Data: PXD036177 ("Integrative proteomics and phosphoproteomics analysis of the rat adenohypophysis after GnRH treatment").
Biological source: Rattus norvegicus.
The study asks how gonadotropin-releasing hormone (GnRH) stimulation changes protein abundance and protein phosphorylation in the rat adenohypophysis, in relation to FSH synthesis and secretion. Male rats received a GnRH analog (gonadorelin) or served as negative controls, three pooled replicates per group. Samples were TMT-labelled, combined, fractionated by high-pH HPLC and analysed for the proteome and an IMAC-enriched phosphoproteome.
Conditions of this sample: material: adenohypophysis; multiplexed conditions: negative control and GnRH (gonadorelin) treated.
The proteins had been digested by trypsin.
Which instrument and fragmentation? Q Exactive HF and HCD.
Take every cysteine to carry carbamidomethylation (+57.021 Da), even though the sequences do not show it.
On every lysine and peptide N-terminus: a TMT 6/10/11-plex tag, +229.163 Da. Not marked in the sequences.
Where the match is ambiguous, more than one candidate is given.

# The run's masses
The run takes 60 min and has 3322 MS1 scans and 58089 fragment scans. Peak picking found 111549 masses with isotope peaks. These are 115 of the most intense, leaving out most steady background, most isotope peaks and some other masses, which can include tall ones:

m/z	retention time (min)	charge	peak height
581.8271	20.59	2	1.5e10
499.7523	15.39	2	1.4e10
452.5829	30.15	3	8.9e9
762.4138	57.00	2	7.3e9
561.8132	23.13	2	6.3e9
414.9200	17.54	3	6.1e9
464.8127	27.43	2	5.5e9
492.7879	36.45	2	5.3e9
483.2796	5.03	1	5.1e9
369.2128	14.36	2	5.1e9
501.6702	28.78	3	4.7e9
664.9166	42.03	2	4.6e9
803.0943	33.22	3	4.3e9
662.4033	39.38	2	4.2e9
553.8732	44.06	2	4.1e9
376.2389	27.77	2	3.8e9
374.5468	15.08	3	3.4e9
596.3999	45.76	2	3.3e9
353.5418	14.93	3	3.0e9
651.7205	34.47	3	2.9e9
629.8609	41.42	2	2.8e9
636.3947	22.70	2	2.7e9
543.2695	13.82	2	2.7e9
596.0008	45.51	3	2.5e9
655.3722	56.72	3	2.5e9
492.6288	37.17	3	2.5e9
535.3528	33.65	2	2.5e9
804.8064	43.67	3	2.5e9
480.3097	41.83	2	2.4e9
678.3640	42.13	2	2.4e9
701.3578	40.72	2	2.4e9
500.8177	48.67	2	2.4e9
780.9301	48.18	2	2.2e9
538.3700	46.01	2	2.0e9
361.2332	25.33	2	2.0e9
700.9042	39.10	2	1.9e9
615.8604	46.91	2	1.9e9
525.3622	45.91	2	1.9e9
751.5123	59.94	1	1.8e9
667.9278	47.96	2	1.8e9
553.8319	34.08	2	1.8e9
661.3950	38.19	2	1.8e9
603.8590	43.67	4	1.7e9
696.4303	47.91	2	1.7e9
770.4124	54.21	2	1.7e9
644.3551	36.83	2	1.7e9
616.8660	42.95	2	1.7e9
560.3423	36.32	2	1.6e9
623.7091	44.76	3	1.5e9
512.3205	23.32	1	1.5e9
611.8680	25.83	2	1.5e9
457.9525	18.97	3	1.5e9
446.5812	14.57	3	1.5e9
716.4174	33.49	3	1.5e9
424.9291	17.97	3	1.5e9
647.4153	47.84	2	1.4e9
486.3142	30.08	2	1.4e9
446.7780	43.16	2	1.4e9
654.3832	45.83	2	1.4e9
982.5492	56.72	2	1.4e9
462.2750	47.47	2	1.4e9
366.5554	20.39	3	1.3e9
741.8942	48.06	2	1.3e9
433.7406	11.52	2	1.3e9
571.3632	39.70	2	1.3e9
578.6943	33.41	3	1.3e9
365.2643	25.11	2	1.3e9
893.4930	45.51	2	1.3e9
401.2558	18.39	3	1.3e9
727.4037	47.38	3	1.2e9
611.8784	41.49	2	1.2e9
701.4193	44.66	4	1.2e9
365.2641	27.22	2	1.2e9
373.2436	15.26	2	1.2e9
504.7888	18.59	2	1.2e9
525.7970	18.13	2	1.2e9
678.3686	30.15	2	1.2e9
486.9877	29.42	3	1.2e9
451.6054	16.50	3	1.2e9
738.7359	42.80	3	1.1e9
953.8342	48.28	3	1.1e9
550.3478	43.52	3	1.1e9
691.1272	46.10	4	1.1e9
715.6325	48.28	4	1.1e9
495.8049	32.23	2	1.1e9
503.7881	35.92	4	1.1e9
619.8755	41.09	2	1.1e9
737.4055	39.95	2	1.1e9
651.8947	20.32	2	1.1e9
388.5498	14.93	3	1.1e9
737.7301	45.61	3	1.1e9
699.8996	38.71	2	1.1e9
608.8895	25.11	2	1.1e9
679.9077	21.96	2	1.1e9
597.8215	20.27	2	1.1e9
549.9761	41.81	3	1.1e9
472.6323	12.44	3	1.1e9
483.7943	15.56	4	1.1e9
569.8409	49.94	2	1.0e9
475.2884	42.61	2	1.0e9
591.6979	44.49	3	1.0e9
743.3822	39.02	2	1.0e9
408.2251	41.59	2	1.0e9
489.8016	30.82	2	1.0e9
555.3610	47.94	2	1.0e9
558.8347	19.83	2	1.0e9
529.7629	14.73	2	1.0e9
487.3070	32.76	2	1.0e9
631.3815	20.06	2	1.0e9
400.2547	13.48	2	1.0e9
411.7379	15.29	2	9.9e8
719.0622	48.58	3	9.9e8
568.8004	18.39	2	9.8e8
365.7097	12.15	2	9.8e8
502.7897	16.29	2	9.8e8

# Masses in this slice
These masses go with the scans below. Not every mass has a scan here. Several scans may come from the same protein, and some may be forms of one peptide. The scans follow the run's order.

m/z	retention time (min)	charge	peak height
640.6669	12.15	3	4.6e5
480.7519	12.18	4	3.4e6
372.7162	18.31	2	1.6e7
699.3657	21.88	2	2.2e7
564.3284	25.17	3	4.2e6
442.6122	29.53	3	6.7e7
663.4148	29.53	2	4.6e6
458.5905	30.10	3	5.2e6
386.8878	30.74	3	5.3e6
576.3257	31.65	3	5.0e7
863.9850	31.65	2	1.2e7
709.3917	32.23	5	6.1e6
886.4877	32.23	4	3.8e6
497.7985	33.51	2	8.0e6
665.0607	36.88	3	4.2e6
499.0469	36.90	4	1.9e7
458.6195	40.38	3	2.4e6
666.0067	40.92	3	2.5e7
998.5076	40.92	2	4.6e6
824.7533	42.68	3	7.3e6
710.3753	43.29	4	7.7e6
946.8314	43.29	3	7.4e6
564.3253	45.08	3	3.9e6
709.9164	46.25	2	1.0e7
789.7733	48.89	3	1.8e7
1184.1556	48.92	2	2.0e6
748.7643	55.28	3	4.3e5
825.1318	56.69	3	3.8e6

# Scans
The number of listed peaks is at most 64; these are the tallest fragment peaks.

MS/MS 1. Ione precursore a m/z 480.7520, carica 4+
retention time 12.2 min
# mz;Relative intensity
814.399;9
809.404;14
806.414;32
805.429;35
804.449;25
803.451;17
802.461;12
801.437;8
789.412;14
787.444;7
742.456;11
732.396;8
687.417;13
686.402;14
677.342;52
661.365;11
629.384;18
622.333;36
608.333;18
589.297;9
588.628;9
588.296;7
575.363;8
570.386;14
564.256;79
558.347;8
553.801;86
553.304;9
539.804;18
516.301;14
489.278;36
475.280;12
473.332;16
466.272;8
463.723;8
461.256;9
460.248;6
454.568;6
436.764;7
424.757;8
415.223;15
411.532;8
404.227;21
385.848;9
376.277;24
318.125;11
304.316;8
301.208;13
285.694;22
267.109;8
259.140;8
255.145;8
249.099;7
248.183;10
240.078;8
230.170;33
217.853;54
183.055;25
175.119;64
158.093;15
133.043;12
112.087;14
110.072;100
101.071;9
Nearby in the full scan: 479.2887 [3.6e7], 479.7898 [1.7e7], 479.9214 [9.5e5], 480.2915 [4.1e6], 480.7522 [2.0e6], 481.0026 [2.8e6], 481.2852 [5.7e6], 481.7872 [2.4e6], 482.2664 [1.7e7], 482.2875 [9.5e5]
Possible sequences:
1) CTKEEHLCTQR | secure
Identified fragments: 101.071 imm. Q | 110.072 imm. H | 112.087 imm. R-NH3 | 133.043 imm. C(cam) | 158.093 y1-NH3 | 175.119 y1 | 230.170 whole tag | 249.099 internal-EH-H2O | 267.109 internal-EH | 404.227 y3 | 415.223 b6^3+ | 424.757 b3^2+ | 489.278 b4^2+ | 553.801 b5^2+ | 564.256 y4 | 622.333 b6^2+ | 677.342 y5 | 809.404 b9^2+ | 814.399 y6

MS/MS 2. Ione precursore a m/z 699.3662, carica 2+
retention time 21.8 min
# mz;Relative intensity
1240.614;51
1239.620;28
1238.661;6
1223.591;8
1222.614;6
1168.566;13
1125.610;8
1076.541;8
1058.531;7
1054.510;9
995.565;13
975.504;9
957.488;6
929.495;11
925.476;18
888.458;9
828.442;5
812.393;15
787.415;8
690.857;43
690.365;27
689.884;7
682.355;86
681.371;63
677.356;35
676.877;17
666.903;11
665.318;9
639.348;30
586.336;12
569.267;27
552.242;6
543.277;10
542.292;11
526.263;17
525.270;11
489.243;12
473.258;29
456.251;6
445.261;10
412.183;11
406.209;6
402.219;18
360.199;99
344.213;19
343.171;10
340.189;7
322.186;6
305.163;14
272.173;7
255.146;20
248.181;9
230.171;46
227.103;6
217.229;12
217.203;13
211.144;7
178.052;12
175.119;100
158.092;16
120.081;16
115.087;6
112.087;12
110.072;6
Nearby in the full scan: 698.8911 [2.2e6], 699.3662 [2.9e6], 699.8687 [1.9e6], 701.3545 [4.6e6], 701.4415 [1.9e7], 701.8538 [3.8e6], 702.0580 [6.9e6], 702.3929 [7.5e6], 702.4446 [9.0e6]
Possible sequences:
1) NEINSTSTFR | secure
Identified fragments: 112.087 imm. R-NH3 | 120.081 imm. F | 158.092 y1-NH3 | 175.119 y1 | 230.171 whole tag | 305.163 y2-NH3 | 322.186 y2 | 344.213 b1 | 406.209 y3-NH3 | 445.261 a2 | 473.258 b2 | 586.336 b3 | 690.365 precursor-H2O^2+ | 690.857 precursor-NH3^2+ | 787.415 b5 | 812.393 y7 | 888.458 b6 | 925.476 y8 | 957.488 b7-H2O | 975.504 b7 | 1054.510 y9 | 1058.531 b8-H2O | 1076.541 b8 | 1223.591 b9

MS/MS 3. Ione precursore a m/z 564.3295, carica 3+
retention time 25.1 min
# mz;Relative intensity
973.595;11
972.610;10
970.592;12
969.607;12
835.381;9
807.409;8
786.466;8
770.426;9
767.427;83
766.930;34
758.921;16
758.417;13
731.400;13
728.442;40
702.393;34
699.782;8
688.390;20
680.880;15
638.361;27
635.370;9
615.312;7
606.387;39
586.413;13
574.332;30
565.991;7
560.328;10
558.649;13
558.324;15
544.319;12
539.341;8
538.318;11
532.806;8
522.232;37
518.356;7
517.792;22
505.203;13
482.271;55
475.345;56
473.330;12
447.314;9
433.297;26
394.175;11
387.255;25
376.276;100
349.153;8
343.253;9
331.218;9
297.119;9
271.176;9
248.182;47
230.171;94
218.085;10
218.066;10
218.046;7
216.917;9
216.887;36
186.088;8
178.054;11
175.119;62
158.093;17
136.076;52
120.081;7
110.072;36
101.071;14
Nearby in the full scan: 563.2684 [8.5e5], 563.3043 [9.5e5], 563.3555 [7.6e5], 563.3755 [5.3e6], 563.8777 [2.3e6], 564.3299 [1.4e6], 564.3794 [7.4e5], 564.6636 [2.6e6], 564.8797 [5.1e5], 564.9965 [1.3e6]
Possible sequences:
1) TCKDAIQQLR | secure
Identified fragments: 101.071 imm. Q | 158.093 y1-NH3 | 175.119 y1 | 230.171 whole tag | 271.176 y2-NH3 | 331.218 b1 | 482.271 b4^2+ | 517.792 b5^2+ | 544.319 y4 | 558.324 precursor-H2O^3+ | 558.649 precursor-NH3^3+ | 574.332 b6^2+ | 638.361 b7^2+ | 680.880 y9^2+ | 702.393 b8^2+ | 728.442 y6

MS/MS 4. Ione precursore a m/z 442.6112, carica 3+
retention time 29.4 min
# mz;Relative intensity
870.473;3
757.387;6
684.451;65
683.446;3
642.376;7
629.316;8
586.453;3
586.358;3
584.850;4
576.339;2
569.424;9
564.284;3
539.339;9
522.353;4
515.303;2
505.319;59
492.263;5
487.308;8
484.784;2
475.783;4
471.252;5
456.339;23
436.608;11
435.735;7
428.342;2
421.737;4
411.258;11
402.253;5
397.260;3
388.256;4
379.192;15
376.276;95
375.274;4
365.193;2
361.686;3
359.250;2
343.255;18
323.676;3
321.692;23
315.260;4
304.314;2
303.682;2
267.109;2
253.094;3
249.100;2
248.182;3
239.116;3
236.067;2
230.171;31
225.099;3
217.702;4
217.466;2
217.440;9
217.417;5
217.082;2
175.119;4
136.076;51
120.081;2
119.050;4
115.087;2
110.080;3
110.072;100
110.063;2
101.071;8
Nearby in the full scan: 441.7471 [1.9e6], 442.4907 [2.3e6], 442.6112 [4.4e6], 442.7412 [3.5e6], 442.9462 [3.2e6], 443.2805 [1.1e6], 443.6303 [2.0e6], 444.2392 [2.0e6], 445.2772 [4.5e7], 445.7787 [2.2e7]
Possible sequences:
1) IILDHEK | probable
Identified fragments: 110.072 imm. H | 225.099 internal-DH-CO | 230.171 whole tag | 239.116 internal-HE-CO | 249.100 internal-HE-H2O | 253.094 internal-DH | 267.109 internal-HE | 315.260 a1 | 321.692 y3^2+ | 343.255 b1 | 359.250 y1-NH3 | 376.276 y1 | 402.253 b5-H2O^2+ | 411.258 b5^2+ | 428.342 a2 | 436.608 precursor-H2O^3+ | 456.339 b2 | 475.783 b6^2+ | 487.308 y2-H2O | 505.319 y2 | 569.424 b3 | 642.376 y3 | 684.451 b4

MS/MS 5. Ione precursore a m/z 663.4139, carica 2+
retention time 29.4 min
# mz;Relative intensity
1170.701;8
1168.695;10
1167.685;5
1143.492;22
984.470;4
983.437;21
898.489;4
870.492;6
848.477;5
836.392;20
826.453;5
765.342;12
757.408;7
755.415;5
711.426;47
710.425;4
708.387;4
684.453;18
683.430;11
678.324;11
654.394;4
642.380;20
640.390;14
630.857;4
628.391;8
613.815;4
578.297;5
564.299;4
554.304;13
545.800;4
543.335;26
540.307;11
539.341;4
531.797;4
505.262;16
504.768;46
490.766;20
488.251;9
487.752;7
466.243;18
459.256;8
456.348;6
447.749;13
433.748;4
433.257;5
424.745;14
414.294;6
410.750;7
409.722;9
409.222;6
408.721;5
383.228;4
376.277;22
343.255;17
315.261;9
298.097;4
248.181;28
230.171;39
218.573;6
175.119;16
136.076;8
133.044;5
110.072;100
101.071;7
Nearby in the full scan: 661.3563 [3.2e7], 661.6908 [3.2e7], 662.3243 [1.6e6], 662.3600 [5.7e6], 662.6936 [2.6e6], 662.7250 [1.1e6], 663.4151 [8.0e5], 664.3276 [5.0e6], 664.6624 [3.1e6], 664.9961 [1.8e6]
Same neutral mass as scan 4, in a different charge state and at about the same time. Shared peaks include that scan's b1, b4, y1 and y3.
Possible sequences:
1) IILDHEK | secure
Identified fragments: 110.072 imm. H | 230.171 whole tag | 315.261 a1 | 343.255 b1 | 376.277 y1 | 642.380 y3 | 684.453 b4 | 757.408 y4 | 870.492 y5
Further peaks fit a co-eluting peptide: LAEPAHCFASPDYQR, charge 3, m/z 664.33; its peaks: 175.119 y1 | 414.294 b2 | 466.243 y3 | 543.335 b3 | 640.390 b4 | 678.324 y5 | 711.426 b5 | 836.392 y7 | 1143.492 y9

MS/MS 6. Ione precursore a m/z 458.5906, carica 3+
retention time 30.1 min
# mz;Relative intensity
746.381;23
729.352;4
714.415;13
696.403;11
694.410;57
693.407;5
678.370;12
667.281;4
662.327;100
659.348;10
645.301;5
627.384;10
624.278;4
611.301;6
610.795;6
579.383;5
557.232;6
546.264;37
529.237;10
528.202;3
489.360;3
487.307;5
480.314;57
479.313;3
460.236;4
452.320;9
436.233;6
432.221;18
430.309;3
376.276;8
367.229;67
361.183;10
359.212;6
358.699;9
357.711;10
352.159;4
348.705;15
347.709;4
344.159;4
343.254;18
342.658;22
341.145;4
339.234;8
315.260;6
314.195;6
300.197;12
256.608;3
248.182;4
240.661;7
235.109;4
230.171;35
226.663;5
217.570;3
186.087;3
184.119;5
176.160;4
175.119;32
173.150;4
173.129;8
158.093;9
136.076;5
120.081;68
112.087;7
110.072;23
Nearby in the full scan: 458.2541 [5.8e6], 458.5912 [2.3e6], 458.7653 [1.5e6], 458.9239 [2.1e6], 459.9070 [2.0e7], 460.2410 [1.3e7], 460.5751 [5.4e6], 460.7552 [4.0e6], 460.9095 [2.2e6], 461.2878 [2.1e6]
Possible sequences:
1) HLFSLNAGER selected as M+1 | secure
Identified fragments: 110.072 imm. H | 112.087 imm. R-NH3 | 120.081 imm. F | 158.093 y1-NH3 | 175.119 y1 | 184.119 b1^2+ | 186.087 internal-NA | 230.171 whole tag | 235.109 internal-FS | 240.661 b2^2+ | 314.195 b3^2+ | 339.234 a1 | 344.159 y3-NH3 | 348.705 b4-H2O^2+ | 357.711 b4^2+ | 361.183 y3 | 367.229 b1 | 432.221 y4 | 452.320 a2 | 480.314 b2 | 529.237 y5-NH3 | 546.264 y5 | 627.384 b3 | 659.348 y6 | 696.403 b4-H2O | 714.415 b4 | 729.352 y7-NH3 | 746.381 y7

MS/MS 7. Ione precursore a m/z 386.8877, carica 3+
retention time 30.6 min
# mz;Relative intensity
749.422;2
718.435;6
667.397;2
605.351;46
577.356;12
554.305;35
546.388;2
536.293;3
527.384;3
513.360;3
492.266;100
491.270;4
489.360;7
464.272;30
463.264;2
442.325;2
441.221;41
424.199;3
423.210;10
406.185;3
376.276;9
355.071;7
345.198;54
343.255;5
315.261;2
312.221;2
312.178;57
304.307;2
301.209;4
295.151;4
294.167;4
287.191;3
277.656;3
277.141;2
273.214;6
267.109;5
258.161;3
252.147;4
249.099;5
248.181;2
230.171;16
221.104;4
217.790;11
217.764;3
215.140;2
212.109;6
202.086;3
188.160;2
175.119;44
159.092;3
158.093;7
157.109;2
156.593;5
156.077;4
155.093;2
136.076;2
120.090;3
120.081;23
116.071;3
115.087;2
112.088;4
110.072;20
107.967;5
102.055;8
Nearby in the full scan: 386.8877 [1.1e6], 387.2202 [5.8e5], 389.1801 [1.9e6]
Possible sequences:
1) DFLLEHR | secure
Identified fragments: 102.055 imm. E | 110.072 imm. H | 112.088 imm. R-NH3 | 120.081 imm. F | 156.593 y2^2+ | 157.109 y1-H2O | 158.093 y1-NH3 | 175.119 y1 | 212.109 y3-H2O^2+ | 230.171 whole tag | 249.099 internal-EH-H2O | 267.109 internal-EH | 277.656 y4^2+ | 294.167 y2-H2O | 295.151 y2-NH3 | 312.178 y2 | 345.198 b1 | 423.210 y3-H2O | 424.199 y3-NH3 | 441.221 y3 | 464.272 a2 | 492.266 b2 | 536.293 y4-H2O | 554.305 y4 | 577.356 a3 | 605.351 b3 | 718.435 b4

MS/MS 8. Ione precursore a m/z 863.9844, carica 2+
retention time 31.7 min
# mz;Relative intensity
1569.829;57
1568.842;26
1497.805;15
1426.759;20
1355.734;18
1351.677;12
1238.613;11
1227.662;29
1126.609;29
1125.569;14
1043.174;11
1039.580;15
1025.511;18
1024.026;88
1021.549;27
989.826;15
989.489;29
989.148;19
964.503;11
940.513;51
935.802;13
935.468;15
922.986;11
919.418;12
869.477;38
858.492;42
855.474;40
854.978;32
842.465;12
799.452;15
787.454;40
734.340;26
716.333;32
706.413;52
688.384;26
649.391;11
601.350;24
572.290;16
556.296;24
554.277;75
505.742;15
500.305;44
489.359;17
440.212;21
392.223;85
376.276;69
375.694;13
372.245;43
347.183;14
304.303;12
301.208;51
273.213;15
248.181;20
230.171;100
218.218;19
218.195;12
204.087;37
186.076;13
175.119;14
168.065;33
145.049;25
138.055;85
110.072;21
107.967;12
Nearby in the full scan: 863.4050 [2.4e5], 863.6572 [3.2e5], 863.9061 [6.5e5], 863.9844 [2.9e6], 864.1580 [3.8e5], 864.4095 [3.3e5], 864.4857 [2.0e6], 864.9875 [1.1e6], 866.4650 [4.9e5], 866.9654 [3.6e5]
Possible sequences:
1) AAQTSVAYGCIK | secure
Identified fragments: 230.171 whole tag | 273.213 a1 | 301.208 b1 | 372.245 b2 | 376.276 y1 | 489.359 y2 | 500.305 b3 | 601.350 b4 | 649.391 y3 | 688.384 b5 | 706.413 y4 | 787.454 b6 | 854.978 precursor-H2O^2+ | 855.474 precursor-NH3^2+ | 858.492 b7 | 869.477 y5 | 940.513 y6 | 1021.549 b8 | 1039.580 y7 | 1126.609 y8 | 1227.662 y9 | 1238.613 b10 | 1351.677 b11 | 1355.734 y10 | 1426.759 y11

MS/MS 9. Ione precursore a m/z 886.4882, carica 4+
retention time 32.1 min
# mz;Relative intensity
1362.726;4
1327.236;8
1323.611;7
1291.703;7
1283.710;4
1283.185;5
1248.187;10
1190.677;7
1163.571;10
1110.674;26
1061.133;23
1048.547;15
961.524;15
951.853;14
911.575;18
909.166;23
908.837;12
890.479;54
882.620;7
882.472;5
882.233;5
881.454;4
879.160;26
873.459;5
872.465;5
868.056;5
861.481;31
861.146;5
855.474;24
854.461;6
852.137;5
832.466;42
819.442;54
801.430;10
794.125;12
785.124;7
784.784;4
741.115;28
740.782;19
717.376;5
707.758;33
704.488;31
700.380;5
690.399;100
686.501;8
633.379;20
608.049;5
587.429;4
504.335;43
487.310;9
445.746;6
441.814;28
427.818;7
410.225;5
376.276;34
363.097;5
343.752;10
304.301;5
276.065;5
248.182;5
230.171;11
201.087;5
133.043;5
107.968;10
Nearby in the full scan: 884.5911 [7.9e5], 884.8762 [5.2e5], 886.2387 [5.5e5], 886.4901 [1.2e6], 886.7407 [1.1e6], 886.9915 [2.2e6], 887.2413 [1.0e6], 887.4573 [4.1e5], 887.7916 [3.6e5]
Possible sequences:
1) KVPVPAKPETSPSDVCDSAAEGEQK | secure
Identified fragments: 133.043 imm. C(cam) | 201.087 internal-AE | 230.171 whole tag | 276.065 internal-CD | 343.752 b2^2+ | 363.097 internal-CDS | 376.276 y1 | 410.225 y5^2+ | 441.814 b4^2+ | 445.746 y6^2+ | 487.310 y2-NH3 | 504.335 y2 | 587.429 b1 | 608.049 b11^3+ | 633.379 y3 | 686.501 b2 | 690.399 y4 | 704.488 b7^2+ | 707.758 b14^3+ | 740.782 b15^3+ | 741.115 b15^3+ isotope | 794.125 b16^3+ | 801.430 y5-H2O | 819.442 y5 | 832.466 b17^3+ | 861.481 b18^3+ | 868.056 b10^2+ | 872.465 y6-H2O | 873.459 y6-NH3 | 882.233 precursor-NH3^4+ | 882.620 b4 | 890.479 y6 | 908.837 b20^3+ | 909.166 b20^3+ isotope | 911.575 b11^2+ | 951.853 b21^3+ | 961.524 y7 | 1048.547 y8 | 1061.133 b14^2+ | 1110.674 b15^2+ | 1163.571 y9 | 1190.677 b16^2+ | 1248.187 b17^2+ | 1283.185 b18-NH3^2+ | 1291.703 b18^2+ | 1323.611 y10 | 1327.236 b19^2+

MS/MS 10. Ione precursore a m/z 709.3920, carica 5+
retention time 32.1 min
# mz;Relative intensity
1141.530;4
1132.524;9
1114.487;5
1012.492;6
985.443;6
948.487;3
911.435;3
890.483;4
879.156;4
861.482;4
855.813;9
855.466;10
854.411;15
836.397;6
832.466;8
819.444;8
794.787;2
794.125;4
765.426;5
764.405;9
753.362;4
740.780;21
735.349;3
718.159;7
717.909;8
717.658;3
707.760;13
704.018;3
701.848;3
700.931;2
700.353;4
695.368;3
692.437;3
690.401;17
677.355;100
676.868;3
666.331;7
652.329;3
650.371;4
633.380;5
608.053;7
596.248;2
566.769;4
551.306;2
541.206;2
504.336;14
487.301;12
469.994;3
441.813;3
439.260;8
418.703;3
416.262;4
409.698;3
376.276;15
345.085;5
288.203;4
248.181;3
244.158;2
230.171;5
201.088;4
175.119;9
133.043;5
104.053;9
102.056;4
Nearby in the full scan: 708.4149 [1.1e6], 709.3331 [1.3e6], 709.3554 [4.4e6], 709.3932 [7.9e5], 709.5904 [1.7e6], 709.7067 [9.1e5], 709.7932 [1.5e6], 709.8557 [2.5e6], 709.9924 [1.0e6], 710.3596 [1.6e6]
The same neutral mass as scan 9, in a different charge state and at about the same time. Shared peaks include scan 9's b17^3+, b18^3+, y1, y2, y3, y4, y5 and y6.
Possible sequences:
1) KVPVPAKPETSPSDVCDSAAEGEQK | secure
Identified fragments: 102.056 imm. E | 133.043 imm. C(cam) | 230.171 whole tag | 244.158 y2-NH3^2+ | 376.276 y1 | 441.813 b4^2+ | 469.994 b7^3+ | 504.336 y2 | 608.053 b11^3+ | 633.380 y3 | 690.401 y4 | 707.760 b14^3+ | 740.780 b15^3+ | 794.125 b16^3+ | 819.444 y5 | 832.466 b17^3+ | 861.482 b18^3+ | 890.483 y6

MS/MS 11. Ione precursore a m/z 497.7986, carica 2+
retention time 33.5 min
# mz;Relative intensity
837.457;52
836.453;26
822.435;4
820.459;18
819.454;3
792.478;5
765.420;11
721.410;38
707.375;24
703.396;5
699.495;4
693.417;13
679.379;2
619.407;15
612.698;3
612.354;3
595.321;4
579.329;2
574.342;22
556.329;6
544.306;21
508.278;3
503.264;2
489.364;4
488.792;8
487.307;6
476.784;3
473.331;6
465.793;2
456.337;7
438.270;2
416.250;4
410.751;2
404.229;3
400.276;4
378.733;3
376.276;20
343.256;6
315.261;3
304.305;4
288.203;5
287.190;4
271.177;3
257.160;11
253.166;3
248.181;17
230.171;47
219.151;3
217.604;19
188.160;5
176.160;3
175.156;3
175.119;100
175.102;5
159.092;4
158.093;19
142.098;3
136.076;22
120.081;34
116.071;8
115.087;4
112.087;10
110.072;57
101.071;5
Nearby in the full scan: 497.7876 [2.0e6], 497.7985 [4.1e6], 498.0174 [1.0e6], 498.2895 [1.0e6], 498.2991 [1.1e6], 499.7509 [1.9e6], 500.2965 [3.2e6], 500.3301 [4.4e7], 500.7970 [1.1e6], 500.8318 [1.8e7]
Possible sequences:
1) GLSSFVR | secure
Identified fragments: 112.087 imm. R-NH3 | 120.081 imm. F | 158.093 y1-NH3 | 175.119 y1 | 230.171 whole tag | 257.160 y2-NH3 | 287.190 b1 | 400.276 b2 | 404.229 y3-NH3 | 487.307 b3 | 488.792 precursor-H2O^2+ | 556.329 b4-H2O | 574.342 b4 | 595.321 y5 | 693.417 a5 | 703.396 b5-H2O | 721.410 b5

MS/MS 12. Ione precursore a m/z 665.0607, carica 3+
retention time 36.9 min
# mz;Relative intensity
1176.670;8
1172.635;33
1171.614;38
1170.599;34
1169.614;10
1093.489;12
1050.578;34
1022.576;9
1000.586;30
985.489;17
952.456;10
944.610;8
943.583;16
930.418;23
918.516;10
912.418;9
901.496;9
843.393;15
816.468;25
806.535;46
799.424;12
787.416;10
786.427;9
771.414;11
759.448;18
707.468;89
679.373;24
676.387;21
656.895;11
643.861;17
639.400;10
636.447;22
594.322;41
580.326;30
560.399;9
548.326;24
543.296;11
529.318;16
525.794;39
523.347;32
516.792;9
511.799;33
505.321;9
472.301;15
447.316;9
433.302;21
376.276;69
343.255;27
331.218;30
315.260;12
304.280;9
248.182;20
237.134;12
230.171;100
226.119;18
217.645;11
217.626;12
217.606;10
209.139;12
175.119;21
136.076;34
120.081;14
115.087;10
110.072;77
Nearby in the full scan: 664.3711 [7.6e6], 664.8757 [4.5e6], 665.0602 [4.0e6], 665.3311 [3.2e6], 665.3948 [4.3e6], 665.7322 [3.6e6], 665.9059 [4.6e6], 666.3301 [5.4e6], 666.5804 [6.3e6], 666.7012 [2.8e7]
Possible sequences:
1) VTLSEGPHHVALFK | secure
Identified fragments: 110.072 imm. H | 120.081 imm. F | 230.171 whole tag | 376.276 y1 | 472.301 y6^2+ | 516.792 b8-H2O^2+ | 523.347 y2 | 525.794 b8^2+ | 594.322 b9^2+ | 643.861 b10^2+ | 679.373 b11^2+ | 707.468 y4 | 759.448 b5 | 806.535 y5 | 816.468 b6 | 943.583 y6 | 1050.578 b8 | 1169.614 b9-H2O

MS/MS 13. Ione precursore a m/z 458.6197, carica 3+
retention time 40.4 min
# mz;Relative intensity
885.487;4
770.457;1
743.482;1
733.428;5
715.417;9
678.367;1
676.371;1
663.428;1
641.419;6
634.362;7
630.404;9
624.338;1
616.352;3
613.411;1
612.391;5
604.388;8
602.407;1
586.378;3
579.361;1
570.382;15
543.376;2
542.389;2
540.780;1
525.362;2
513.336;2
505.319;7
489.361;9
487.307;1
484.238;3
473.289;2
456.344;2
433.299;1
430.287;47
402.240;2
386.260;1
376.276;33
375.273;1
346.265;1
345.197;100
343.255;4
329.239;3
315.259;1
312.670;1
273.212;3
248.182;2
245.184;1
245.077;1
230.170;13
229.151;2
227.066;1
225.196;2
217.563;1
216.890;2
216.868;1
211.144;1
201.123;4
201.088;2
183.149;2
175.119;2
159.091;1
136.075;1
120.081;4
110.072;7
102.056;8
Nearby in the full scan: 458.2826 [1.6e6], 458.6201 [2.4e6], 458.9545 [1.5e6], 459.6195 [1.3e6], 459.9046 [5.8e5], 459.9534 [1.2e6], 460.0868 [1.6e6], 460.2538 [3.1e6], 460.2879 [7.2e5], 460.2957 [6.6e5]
Possible sequences:
1) VQLAEDLK | secure
Identified fragments: 102.056 imm. E | 230.170 whole tag | 245.184 y2^2+ | 329.239 b1 | 376.276 y1 | 489.361 y2 | 542.389 a3 | 570.382 b3 | 586.378 y3-H2O | 604.388 y3 | 641.419 b4 | 715.417 y4-H2O | 733.428 y4 | 770.457 b5 | 885.487 b6

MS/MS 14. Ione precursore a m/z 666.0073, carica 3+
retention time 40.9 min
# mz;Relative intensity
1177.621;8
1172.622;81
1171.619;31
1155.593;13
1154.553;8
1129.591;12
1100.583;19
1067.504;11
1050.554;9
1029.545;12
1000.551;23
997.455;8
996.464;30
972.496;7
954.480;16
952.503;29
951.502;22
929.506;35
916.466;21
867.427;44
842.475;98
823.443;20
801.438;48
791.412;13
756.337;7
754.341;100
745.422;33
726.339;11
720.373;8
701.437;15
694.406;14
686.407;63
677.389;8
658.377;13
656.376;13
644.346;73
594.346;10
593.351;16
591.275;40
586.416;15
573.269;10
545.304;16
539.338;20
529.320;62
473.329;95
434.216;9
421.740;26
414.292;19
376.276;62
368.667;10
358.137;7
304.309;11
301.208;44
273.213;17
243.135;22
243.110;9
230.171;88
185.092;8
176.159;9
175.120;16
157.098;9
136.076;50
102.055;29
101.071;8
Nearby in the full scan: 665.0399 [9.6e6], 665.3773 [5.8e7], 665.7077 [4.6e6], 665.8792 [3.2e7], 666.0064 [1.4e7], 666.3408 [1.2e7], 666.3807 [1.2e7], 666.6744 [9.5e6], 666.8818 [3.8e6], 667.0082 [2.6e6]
Possible sequences:
1) NCSYLEASPSLEQLR | secure
Identified fragments: 101.071 imm. Q | 102.055 imm. E | 136.076 imm. Y | 175.120 y1 | 230.171 whole tag | 421.740 y7^2+ | 545.304 y4 | 573.269 b3-H2O | 591.275 b3 | 745.422 y6 | 754.341 b4 | 842.475 y7 | 867.427 b5 | 929.506 y8 | 996.464 b6 | 1000.551 y9 | 1067.504 b7 | 1129.591 y10 | 1154.553 b8
Further peaks fit a co-eluting peptide: SYLTEQVNQDLPK, charge 3, m/z 665.04; its peaks: 376.276 y1 | 473.329 y2 | 586.416 y3 | 593.351 b3 | 701.437 y4 | 823.443 b5 | 951.502 b6

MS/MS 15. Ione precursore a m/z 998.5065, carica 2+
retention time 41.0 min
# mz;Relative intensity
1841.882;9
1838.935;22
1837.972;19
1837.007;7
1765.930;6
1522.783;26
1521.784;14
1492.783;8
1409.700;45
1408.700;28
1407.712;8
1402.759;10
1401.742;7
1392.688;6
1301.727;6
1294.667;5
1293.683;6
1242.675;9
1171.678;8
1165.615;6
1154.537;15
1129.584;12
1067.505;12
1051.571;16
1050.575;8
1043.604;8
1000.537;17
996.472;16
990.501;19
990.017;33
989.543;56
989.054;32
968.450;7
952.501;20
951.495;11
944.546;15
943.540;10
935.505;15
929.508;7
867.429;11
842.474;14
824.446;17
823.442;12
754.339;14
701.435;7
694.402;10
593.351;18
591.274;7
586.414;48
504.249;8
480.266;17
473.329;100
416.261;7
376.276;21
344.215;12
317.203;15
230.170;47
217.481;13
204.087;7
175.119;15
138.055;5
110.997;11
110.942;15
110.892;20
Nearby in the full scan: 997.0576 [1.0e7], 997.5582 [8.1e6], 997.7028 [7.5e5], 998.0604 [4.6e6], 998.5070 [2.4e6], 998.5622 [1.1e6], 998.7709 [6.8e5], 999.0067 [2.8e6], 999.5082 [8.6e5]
The same neutral mass as scan 14, at another charge and at about the same time. Shared peaks include that scan's b6, b7, b8, y1, y7, y8, y9 and y10.
Possible sequences:
1) NCSYLEASPSLEQLR | secure
Identified fragments: 175.119 y1 | 230.170 whole tag | 344.215 b1 | 416.261 y3 | 504.249 b2 | 591.274 b3 | 754.339 b4 | 842.474 y7 | 867.429 b5 | 929.508 y8 | 996.472 b6 | 1000.537 y9 | 1067.505 b7 | 1129.584 y10 | 1154.537 b8 | 1242.675 y11 | 1492.783 y13
Further peaks fit a co-eluting peptide: SYLTEQVNQDLPK, charge 2, m/z 997.06; its peaks: 376.276 y1 | 473.329 y2 | 480.266 b2 | 586.414 y3 | 593.351 b3 | 694.402 b4 | 823.442 b5 | 943.540 y6 | 951.495 b6 | 1050.575 b7

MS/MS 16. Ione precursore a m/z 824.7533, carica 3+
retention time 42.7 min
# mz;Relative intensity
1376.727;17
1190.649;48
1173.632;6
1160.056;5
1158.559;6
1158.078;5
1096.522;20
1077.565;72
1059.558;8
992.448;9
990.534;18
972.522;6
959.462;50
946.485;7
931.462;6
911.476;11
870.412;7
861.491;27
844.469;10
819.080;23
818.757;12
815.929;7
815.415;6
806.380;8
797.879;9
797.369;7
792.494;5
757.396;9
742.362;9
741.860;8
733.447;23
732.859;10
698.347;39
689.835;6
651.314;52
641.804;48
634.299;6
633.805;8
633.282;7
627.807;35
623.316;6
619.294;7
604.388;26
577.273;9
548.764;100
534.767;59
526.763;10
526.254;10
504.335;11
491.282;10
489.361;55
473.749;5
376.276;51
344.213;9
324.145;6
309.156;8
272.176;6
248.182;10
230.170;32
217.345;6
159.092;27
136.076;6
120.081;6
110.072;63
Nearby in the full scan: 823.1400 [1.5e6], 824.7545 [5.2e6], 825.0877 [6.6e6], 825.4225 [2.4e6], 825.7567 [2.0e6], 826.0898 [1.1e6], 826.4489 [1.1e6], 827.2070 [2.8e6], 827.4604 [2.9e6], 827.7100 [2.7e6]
Possible sequences:
1) NFCPPNHWLSEQEDIK | secure
Identified fragments: 110.072 imm. H | 120.081 imm. F | 159.092 imm. W | 230.170 whole tag | 309.156 internal-PPN | 324.145 internal-HW | 344.213 b1 | 376.276 y1 | 489.361 y2 | 491.282 b2 | 548.764 b7^2+ | 604.388 y3 | 623.316 a3 | 641.804 b8^2+ | 651.314 b3 | 689.835 b9-NH3^2+ | 698.347 b9^2+ | 732.859 b10-H2O^2+ | 741.860 b10^2+ | 742.362 b10^2+ isotope | 757.396 y10^2+ | 806.380 b11^2+ | 819.080 precursor-NH3^3+ | 844.469 y5-NH3 | 861.491 y5 | 870.412 b12^2+ | 911.476 y13^2+ | 931.462 a6 | 959.462 b6 | 972.522 y6-H2O | 990.534 y6 | 992.448 b14^2+ | 1059.558 y7-H2O | 1077.565 y7 | 1096.522 b7 | 1173.632 y8-NH3 | 1190.649 y8 | 1376.727 y9

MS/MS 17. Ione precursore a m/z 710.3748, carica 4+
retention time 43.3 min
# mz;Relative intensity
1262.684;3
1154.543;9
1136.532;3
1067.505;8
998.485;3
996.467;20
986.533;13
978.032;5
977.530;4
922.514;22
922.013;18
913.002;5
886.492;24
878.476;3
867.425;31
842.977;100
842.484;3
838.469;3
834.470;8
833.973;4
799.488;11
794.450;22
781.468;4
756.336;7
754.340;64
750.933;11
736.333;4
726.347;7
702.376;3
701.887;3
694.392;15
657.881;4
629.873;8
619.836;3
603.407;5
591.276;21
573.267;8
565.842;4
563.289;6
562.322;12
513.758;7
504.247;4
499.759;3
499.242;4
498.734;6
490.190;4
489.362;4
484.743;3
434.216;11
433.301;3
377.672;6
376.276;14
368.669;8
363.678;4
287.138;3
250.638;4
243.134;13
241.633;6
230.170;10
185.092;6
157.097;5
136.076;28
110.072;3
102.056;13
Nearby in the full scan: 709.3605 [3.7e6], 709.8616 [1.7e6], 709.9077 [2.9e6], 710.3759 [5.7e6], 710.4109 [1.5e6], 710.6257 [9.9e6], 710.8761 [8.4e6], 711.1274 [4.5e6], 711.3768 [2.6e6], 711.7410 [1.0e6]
Compared with scan 14, the neutral mass is about 842.47 Da heavier. Shared peaks include that scan's b3, b4, b5, b6, b7 and b8. Shifted by that mass, divided by the ion's charge: scan 14's y7^2+ to 842.977 (y12^2+ here).
Possible sequences:
1) NCSYLEASPSLEQLREENLK | secure
Identified fragments: 102.056 imm. E | 136.076 imm. Y | 157.097 internal-SP-CO | 185.092 internal-SP | 230.170 whole tag | 243.134 internal-LE | 376.276 y1 | 489.362 y2 | 504.247 b2 | 562.322 y12^3+ | 565.842 y7^2+ | 573.267 b3-H2O | 591.276 b3 | 603.407 y3 | 629.873 y8^2+ | 694.392 y9^2+ | 726.347 a4 | 736.333 b4-H2O | 750.933 y10^2+ | 754.340 b4 | 794.450 y11^2+ | 833.973 y12-H2O^2+ | 834.470 y12-NH3^2+ | 842.977 y12^2+ | 867.425 b5 | 886.492 y13^2+ | 913.002 y14-H2O^2+ | 922.013 y14^2+ | 922.514 y14^2+ isotope | 977.530 y15-H2O^2+ | 978.032 y15-H2O^2+ isotope | 986.533 y15^2+ | 996.467 b6 | 1067.505 b7 | 1136.532 b8-H2O | 1154.543 b8

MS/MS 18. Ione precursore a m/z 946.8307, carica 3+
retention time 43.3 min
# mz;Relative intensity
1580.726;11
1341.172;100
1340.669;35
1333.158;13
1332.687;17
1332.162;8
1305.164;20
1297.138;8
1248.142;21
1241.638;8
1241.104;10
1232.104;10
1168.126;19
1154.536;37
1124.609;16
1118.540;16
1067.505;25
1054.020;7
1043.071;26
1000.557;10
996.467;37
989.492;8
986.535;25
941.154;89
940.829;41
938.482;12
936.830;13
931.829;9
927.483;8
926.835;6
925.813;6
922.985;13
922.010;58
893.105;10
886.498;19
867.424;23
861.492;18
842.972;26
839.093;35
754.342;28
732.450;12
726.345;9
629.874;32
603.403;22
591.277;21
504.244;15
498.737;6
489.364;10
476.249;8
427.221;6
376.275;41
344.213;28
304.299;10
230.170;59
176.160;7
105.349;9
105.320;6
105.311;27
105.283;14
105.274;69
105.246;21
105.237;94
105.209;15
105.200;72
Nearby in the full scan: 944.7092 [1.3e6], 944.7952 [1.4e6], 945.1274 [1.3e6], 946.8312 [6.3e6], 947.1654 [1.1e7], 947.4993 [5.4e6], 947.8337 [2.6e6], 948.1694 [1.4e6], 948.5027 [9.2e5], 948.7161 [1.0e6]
The same neutral mass as scan 17, at another charge and at about the same time. Recurring here: scan 17's y1, y2, y3, y8^2+, y12^2+, y13^2+, y14^2+ and y15^2+.
Possible sequences:
1) NCSYLEASPSLEQLREENLK | secure
Identified fragments: 230.170 whole tag | 344.213 b1 | 376.275 y1 | 427.221 internal-PSLE | 476.249 a2 | 489.364 y2 | 504.244 b2 | 591.277 b3 | 603.403 y3 | 629.874 y8^2+ | 726.345 a4 | 732.450 y4 | 754.342 b4 | 842.972 y12^2+ | 861.492 y5 | 867.424 b5 | 886.498 y13^2+ | 922.010 y14^2+ | 940.829 precursor-H2O^3+ | 941.154 precursor-NH3^3+ | 986.535 y15^2+ | 989.492 b15^2+ | 996.467 b6 | 1000.557 y6-NH3 | 1043.071 y16^2+ | 1054.020 b16^2+ | 1067.505 b7 | 1118.540 b17^2+ | 1124.609 y17^2+ | 1154.536 b8 | 1168.126 y18^2+ | 1232.104 b19^2+ | 1248.142 y19^2+ | 1580.726 b12

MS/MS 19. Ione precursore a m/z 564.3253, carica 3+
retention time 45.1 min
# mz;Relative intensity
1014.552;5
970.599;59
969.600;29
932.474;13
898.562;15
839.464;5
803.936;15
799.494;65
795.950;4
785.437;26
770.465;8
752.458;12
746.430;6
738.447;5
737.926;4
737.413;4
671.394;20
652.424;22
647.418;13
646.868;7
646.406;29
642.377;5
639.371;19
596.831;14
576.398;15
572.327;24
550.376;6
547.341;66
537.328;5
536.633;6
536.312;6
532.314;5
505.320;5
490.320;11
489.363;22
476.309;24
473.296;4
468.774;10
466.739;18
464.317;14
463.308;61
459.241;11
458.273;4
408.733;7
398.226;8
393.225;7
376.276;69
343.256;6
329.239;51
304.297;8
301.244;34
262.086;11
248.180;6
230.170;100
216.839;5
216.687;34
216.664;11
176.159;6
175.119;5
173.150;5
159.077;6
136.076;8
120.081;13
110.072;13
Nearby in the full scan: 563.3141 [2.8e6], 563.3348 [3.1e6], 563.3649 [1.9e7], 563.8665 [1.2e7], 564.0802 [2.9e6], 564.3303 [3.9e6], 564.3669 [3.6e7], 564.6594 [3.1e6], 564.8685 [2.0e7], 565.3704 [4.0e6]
Possible sequences:
1) NDIVNM[Oxidation]LVGNK | secure
Identified fragments: 230.170 whole tag | 376.276 y1 | 459.241 b2 | 473.296 y2-NH3 | 490.320 y2 | 547.341 y3 | 572.327 b3 | 646.406 y4 | 671.394 b4 | 785.437 b5 | 932.474 b6

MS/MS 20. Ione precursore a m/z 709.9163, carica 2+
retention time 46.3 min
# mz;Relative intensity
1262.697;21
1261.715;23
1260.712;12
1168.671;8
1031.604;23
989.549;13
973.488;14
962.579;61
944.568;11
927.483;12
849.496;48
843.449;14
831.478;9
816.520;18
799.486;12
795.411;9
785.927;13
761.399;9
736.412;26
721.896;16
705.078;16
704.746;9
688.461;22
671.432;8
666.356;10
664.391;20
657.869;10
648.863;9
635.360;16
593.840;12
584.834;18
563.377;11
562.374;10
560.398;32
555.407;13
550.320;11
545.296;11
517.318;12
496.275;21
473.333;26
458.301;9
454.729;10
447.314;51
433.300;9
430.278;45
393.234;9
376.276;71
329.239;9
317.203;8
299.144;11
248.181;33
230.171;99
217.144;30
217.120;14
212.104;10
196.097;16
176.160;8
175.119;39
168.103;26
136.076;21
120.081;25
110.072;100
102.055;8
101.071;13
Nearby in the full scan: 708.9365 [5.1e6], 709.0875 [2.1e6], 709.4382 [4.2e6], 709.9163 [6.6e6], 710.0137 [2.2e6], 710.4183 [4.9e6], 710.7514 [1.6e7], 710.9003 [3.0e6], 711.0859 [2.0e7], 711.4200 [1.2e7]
Possible sequences:
1) STVFPLDGVVR | probable
Identified fragments: 120.081 imm. F | 175.119 y1 | 230.171 whole tag | 317.203 b1 | 430.278 y4 | 517.318 b3 | 664.391 b4 | 989.549 b7
Further peaks fit a co-eluting peptide: YLETLLHSQQQLAK, charge 3, m/z 710.75; its peaks: 376.276 y1 | 447.314 y2 | 560.398 y3 | 635.360 b3 | 736.412 b4 | 816.520 y5 | 849.496 b5 | 944.568 y6 | 962.579 b6 | 1031.604 y7 | 1168.671 y8

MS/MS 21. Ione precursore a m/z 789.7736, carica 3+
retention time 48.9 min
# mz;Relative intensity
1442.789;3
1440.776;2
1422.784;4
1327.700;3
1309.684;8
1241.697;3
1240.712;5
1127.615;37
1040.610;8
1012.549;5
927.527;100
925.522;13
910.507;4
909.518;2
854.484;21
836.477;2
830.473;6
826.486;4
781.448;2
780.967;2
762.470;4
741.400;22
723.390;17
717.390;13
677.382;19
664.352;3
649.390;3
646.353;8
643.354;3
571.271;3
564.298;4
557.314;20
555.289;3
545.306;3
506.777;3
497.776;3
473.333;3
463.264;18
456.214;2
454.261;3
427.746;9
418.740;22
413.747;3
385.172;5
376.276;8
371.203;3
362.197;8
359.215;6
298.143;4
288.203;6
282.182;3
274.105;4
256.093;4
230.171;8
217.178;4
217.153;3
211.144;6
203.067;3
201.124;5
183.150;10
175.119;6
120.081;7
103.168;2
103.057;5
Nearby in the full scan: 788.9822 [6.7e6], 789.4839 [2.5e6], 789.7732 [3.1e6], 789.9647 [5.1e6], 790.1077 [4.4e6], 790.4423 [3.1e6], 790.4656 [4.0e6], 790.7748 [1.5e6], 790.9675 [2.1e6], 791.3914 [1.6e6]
Possible sequences:
1) EPTPSIASDISLPIATQELR | secure
Identified fragments: 175.119 y1 | 183.150 internal-LP-CO | 201.124 internal-SI | 203.067 internal-SD | 211.144 internal-LP | 230.171 whole tag | 256.093 internal-ASD-H2O | 274.105 internal-ASD | 282.182 internal-PIA | 288.203 y2 | 359.215 b1 | 545.306 y4 | 557.314 b3 | 571.271 internal-PSIASD | 646.353 y5 | 717.390 y6 | 723.390 b5-H2O | 741.400 b5 | 826.486 a6 | 830.473 y7 | 836.477 b6-H2O | 854.484 b6 | 909.518 y8-H2O | 910.507 y8-NH3 | 925.522 b7 | 927.527 y8 | 1012.549 b8 | 1040.610 y9 | 1309.684 b11-H2O | 1327.700 b11 | 1440.776 b12 | 1442.789 y13

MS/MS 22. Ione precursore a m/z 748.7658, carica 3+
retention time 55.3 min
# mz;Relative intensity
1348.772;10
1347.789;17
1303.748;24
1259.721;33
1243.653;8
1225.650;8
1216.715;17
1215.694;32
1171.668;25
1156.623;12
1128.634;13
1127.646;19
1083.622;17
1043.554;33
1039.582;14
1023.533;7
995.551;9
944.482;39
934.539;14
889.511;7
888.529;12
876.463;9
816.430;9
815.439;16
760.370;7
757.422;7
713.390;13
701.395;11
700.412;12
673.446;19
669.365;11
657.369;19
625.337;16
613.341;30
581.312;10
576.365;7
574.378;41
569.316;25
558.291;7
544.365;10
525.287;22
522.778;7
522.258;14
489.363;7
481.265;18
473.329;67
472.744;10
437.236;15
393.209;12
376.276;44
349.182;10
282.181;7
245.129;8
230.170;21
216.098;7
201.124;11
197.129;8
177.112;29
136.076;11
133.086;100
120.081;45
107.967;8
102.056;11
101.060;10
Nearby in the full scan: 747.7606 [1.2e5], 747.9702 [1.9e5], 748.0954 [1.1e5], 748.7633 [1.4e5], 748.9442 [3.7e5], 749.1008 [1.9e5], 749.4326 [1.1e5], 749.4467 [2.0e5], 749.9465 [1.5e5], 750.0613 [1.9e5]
Possible sequences:
1) N[Deamidated]EILDEVISLSQVTPK | probable
Identified fragments: 102.056 imm. E | 230.170 whole tag | 376.276 y1 | 473.329 y2 | 569.316 b3-H2O | 574.378 y3 | 673.446 y4 | 700.412 b4 | 815.439 b5 | 888.529 y6 | 944.482 b6 | 1043.554 b7 | 1128.634 a8 | 1156.623 b8 | 1225.650 b9-H2O | 1243.653 b9

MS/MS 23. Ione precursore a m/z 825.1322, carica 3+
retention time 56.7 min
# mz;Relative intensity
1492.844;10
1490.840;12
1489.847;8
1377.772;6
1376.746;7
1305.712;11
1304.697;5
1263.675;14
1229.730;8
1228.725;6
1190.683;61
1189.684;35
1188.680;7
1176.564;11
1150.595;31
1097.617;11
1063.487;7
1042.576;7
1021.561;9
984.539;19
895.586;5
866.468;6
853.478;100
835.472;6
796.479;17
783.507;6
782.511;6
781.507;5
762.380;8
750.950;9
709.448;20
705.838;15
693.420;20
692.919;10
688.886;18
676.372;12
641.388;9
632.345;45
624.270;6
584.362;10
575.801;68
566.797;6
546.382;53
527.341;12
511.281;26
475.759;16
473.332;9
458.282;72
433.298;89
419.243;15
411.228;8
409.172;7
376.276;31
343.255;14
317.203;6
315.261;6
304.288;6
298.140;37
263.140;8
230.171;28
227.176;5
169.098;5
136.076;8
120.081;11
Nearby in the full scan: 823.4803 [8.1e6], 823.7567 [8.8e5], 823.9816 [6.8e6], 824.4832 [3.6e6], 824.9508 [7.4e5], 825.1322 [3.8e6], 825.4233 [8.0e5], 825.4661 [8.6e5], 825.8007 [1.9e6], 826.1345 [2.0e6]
Possible sequences:
1) SPLGGPDPAELLLMGSYLGK | secure
Identified fragments: 136.076 imm. Y | 230.171 whole tag | 298.140 internal-PAE | 317.203 b1 | 376.276 y1 | 433.298 y2 | 527.341 b3 | 546.382 y3 | 584.362 b4 | 641.388 b5 | 709.448 y4 | 796.479 y5 | 984.539 y7 | 1021.561 b9 | 1097.617 y8 | 1150.595 b10 | 1263.675 b11 | 1489.847 b13 | 1490.840 b13 isotope

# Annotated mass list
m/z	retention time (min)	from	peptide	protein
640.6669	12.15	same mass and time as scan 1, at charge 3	CTKEEHLCTQR	Tpm3
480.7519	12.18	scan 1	CTKEEHLCTQR	Tpm3
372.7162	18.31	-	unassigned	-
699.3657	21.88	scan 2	NEINSTSTFR	Ahi1
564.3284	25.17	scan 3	TCKDAIQQLR	Stx18
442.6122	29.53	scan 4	IILDHEK	Rars1
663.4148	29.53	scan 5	IILDHEK	Rars1
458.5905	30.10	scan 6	HLFSLNAGER selected as M+1	Ahi1
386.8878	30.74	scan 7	DFLLEHR	Stx18
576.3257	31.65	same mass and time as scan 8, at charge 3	AAQTSVAYGCIK	Rars1
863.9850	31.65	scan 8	AAQTSVAYGCIK	Rars1
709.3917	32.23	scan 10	KVPVPAKPETSPSDVCDSAAEGEQK	Ahi1
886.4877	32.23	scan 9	KVPVPAKPETSPSDVCDSAAEGEQK	Ahi1
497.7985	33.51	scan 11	GLSSFVR	Pom121
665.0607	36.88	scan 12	VTLSEGPHHVALFK	Opa1
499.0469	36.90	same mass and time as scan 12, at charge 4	VTLSEGPHHVALFK	Opa1
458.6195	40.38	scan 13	VQLAEDLK	Opa1
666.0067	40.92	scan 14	NCSYLEASPSLEQLR	Rars1
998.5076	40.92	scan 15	NCSYLEASPSLEQLR	Rars1
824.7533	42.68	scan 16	NFCPPNHWLSEQEDIK	Ube3c
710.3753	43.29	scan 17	NCSYLEASPSLEQLREENLK	Rars1
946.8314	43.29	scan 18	NCSYLEASPSLEQLREENLK	Rars1
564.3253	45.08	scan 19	NDIVNM[Oxidation]LVGNK	Rab18
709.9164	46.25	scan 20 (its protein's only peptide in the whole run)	STVFPLDGVVR	Mcm3ap (rests on one peptide)
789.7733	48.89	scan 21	EPTPSIASDISLPIATQELR	Esyt2
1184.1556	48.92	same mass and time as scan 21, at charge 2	EPTPSIASDISLPIATQELR	Esyt2
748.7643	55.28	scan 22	N[Deamidated]EILDEVISLSQVTPK	Opa1
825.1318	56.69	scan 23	SPLGGPDPAELLLMGSYLGK	Pom121

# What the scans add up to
- Scans 2, 6, 9 and 10: 3 peptides of Jouberin (Ahi1, Q6DTM3). These scans cover residues 95-119, 452-461 and 534-543 of its 1047 residues.
- Scans 3 and 7: 2 peptides of Syntaxin-18 (Stx18, Q68FW4). These scans cover residues 65-71 and 106-115 of its 334 residues.
- Scans 4, 5, 8, 14, 15, 17 and 18: 4 peptides of Arginine--tRNA ligase, cytoplasmic (Rars1, P40329). These scans cover residues 31-50, 493-504 and 564-570 of its 660 residues.
- Scans 11 and 23: 2 peptides of Nuclear envelope pore membrane protein POM 121 (Pom121, P52591). These scans cover residues 80-86 and 116-135 of its 1199 residues.
- Scans 12, 13 and 22: 3 peptides of Dynamin-like GTPase OPA1, mitochondrial (Opa1, Q2TA68). These scans cover residues 329-342, 599-614 and 933-940 of its 960 residues.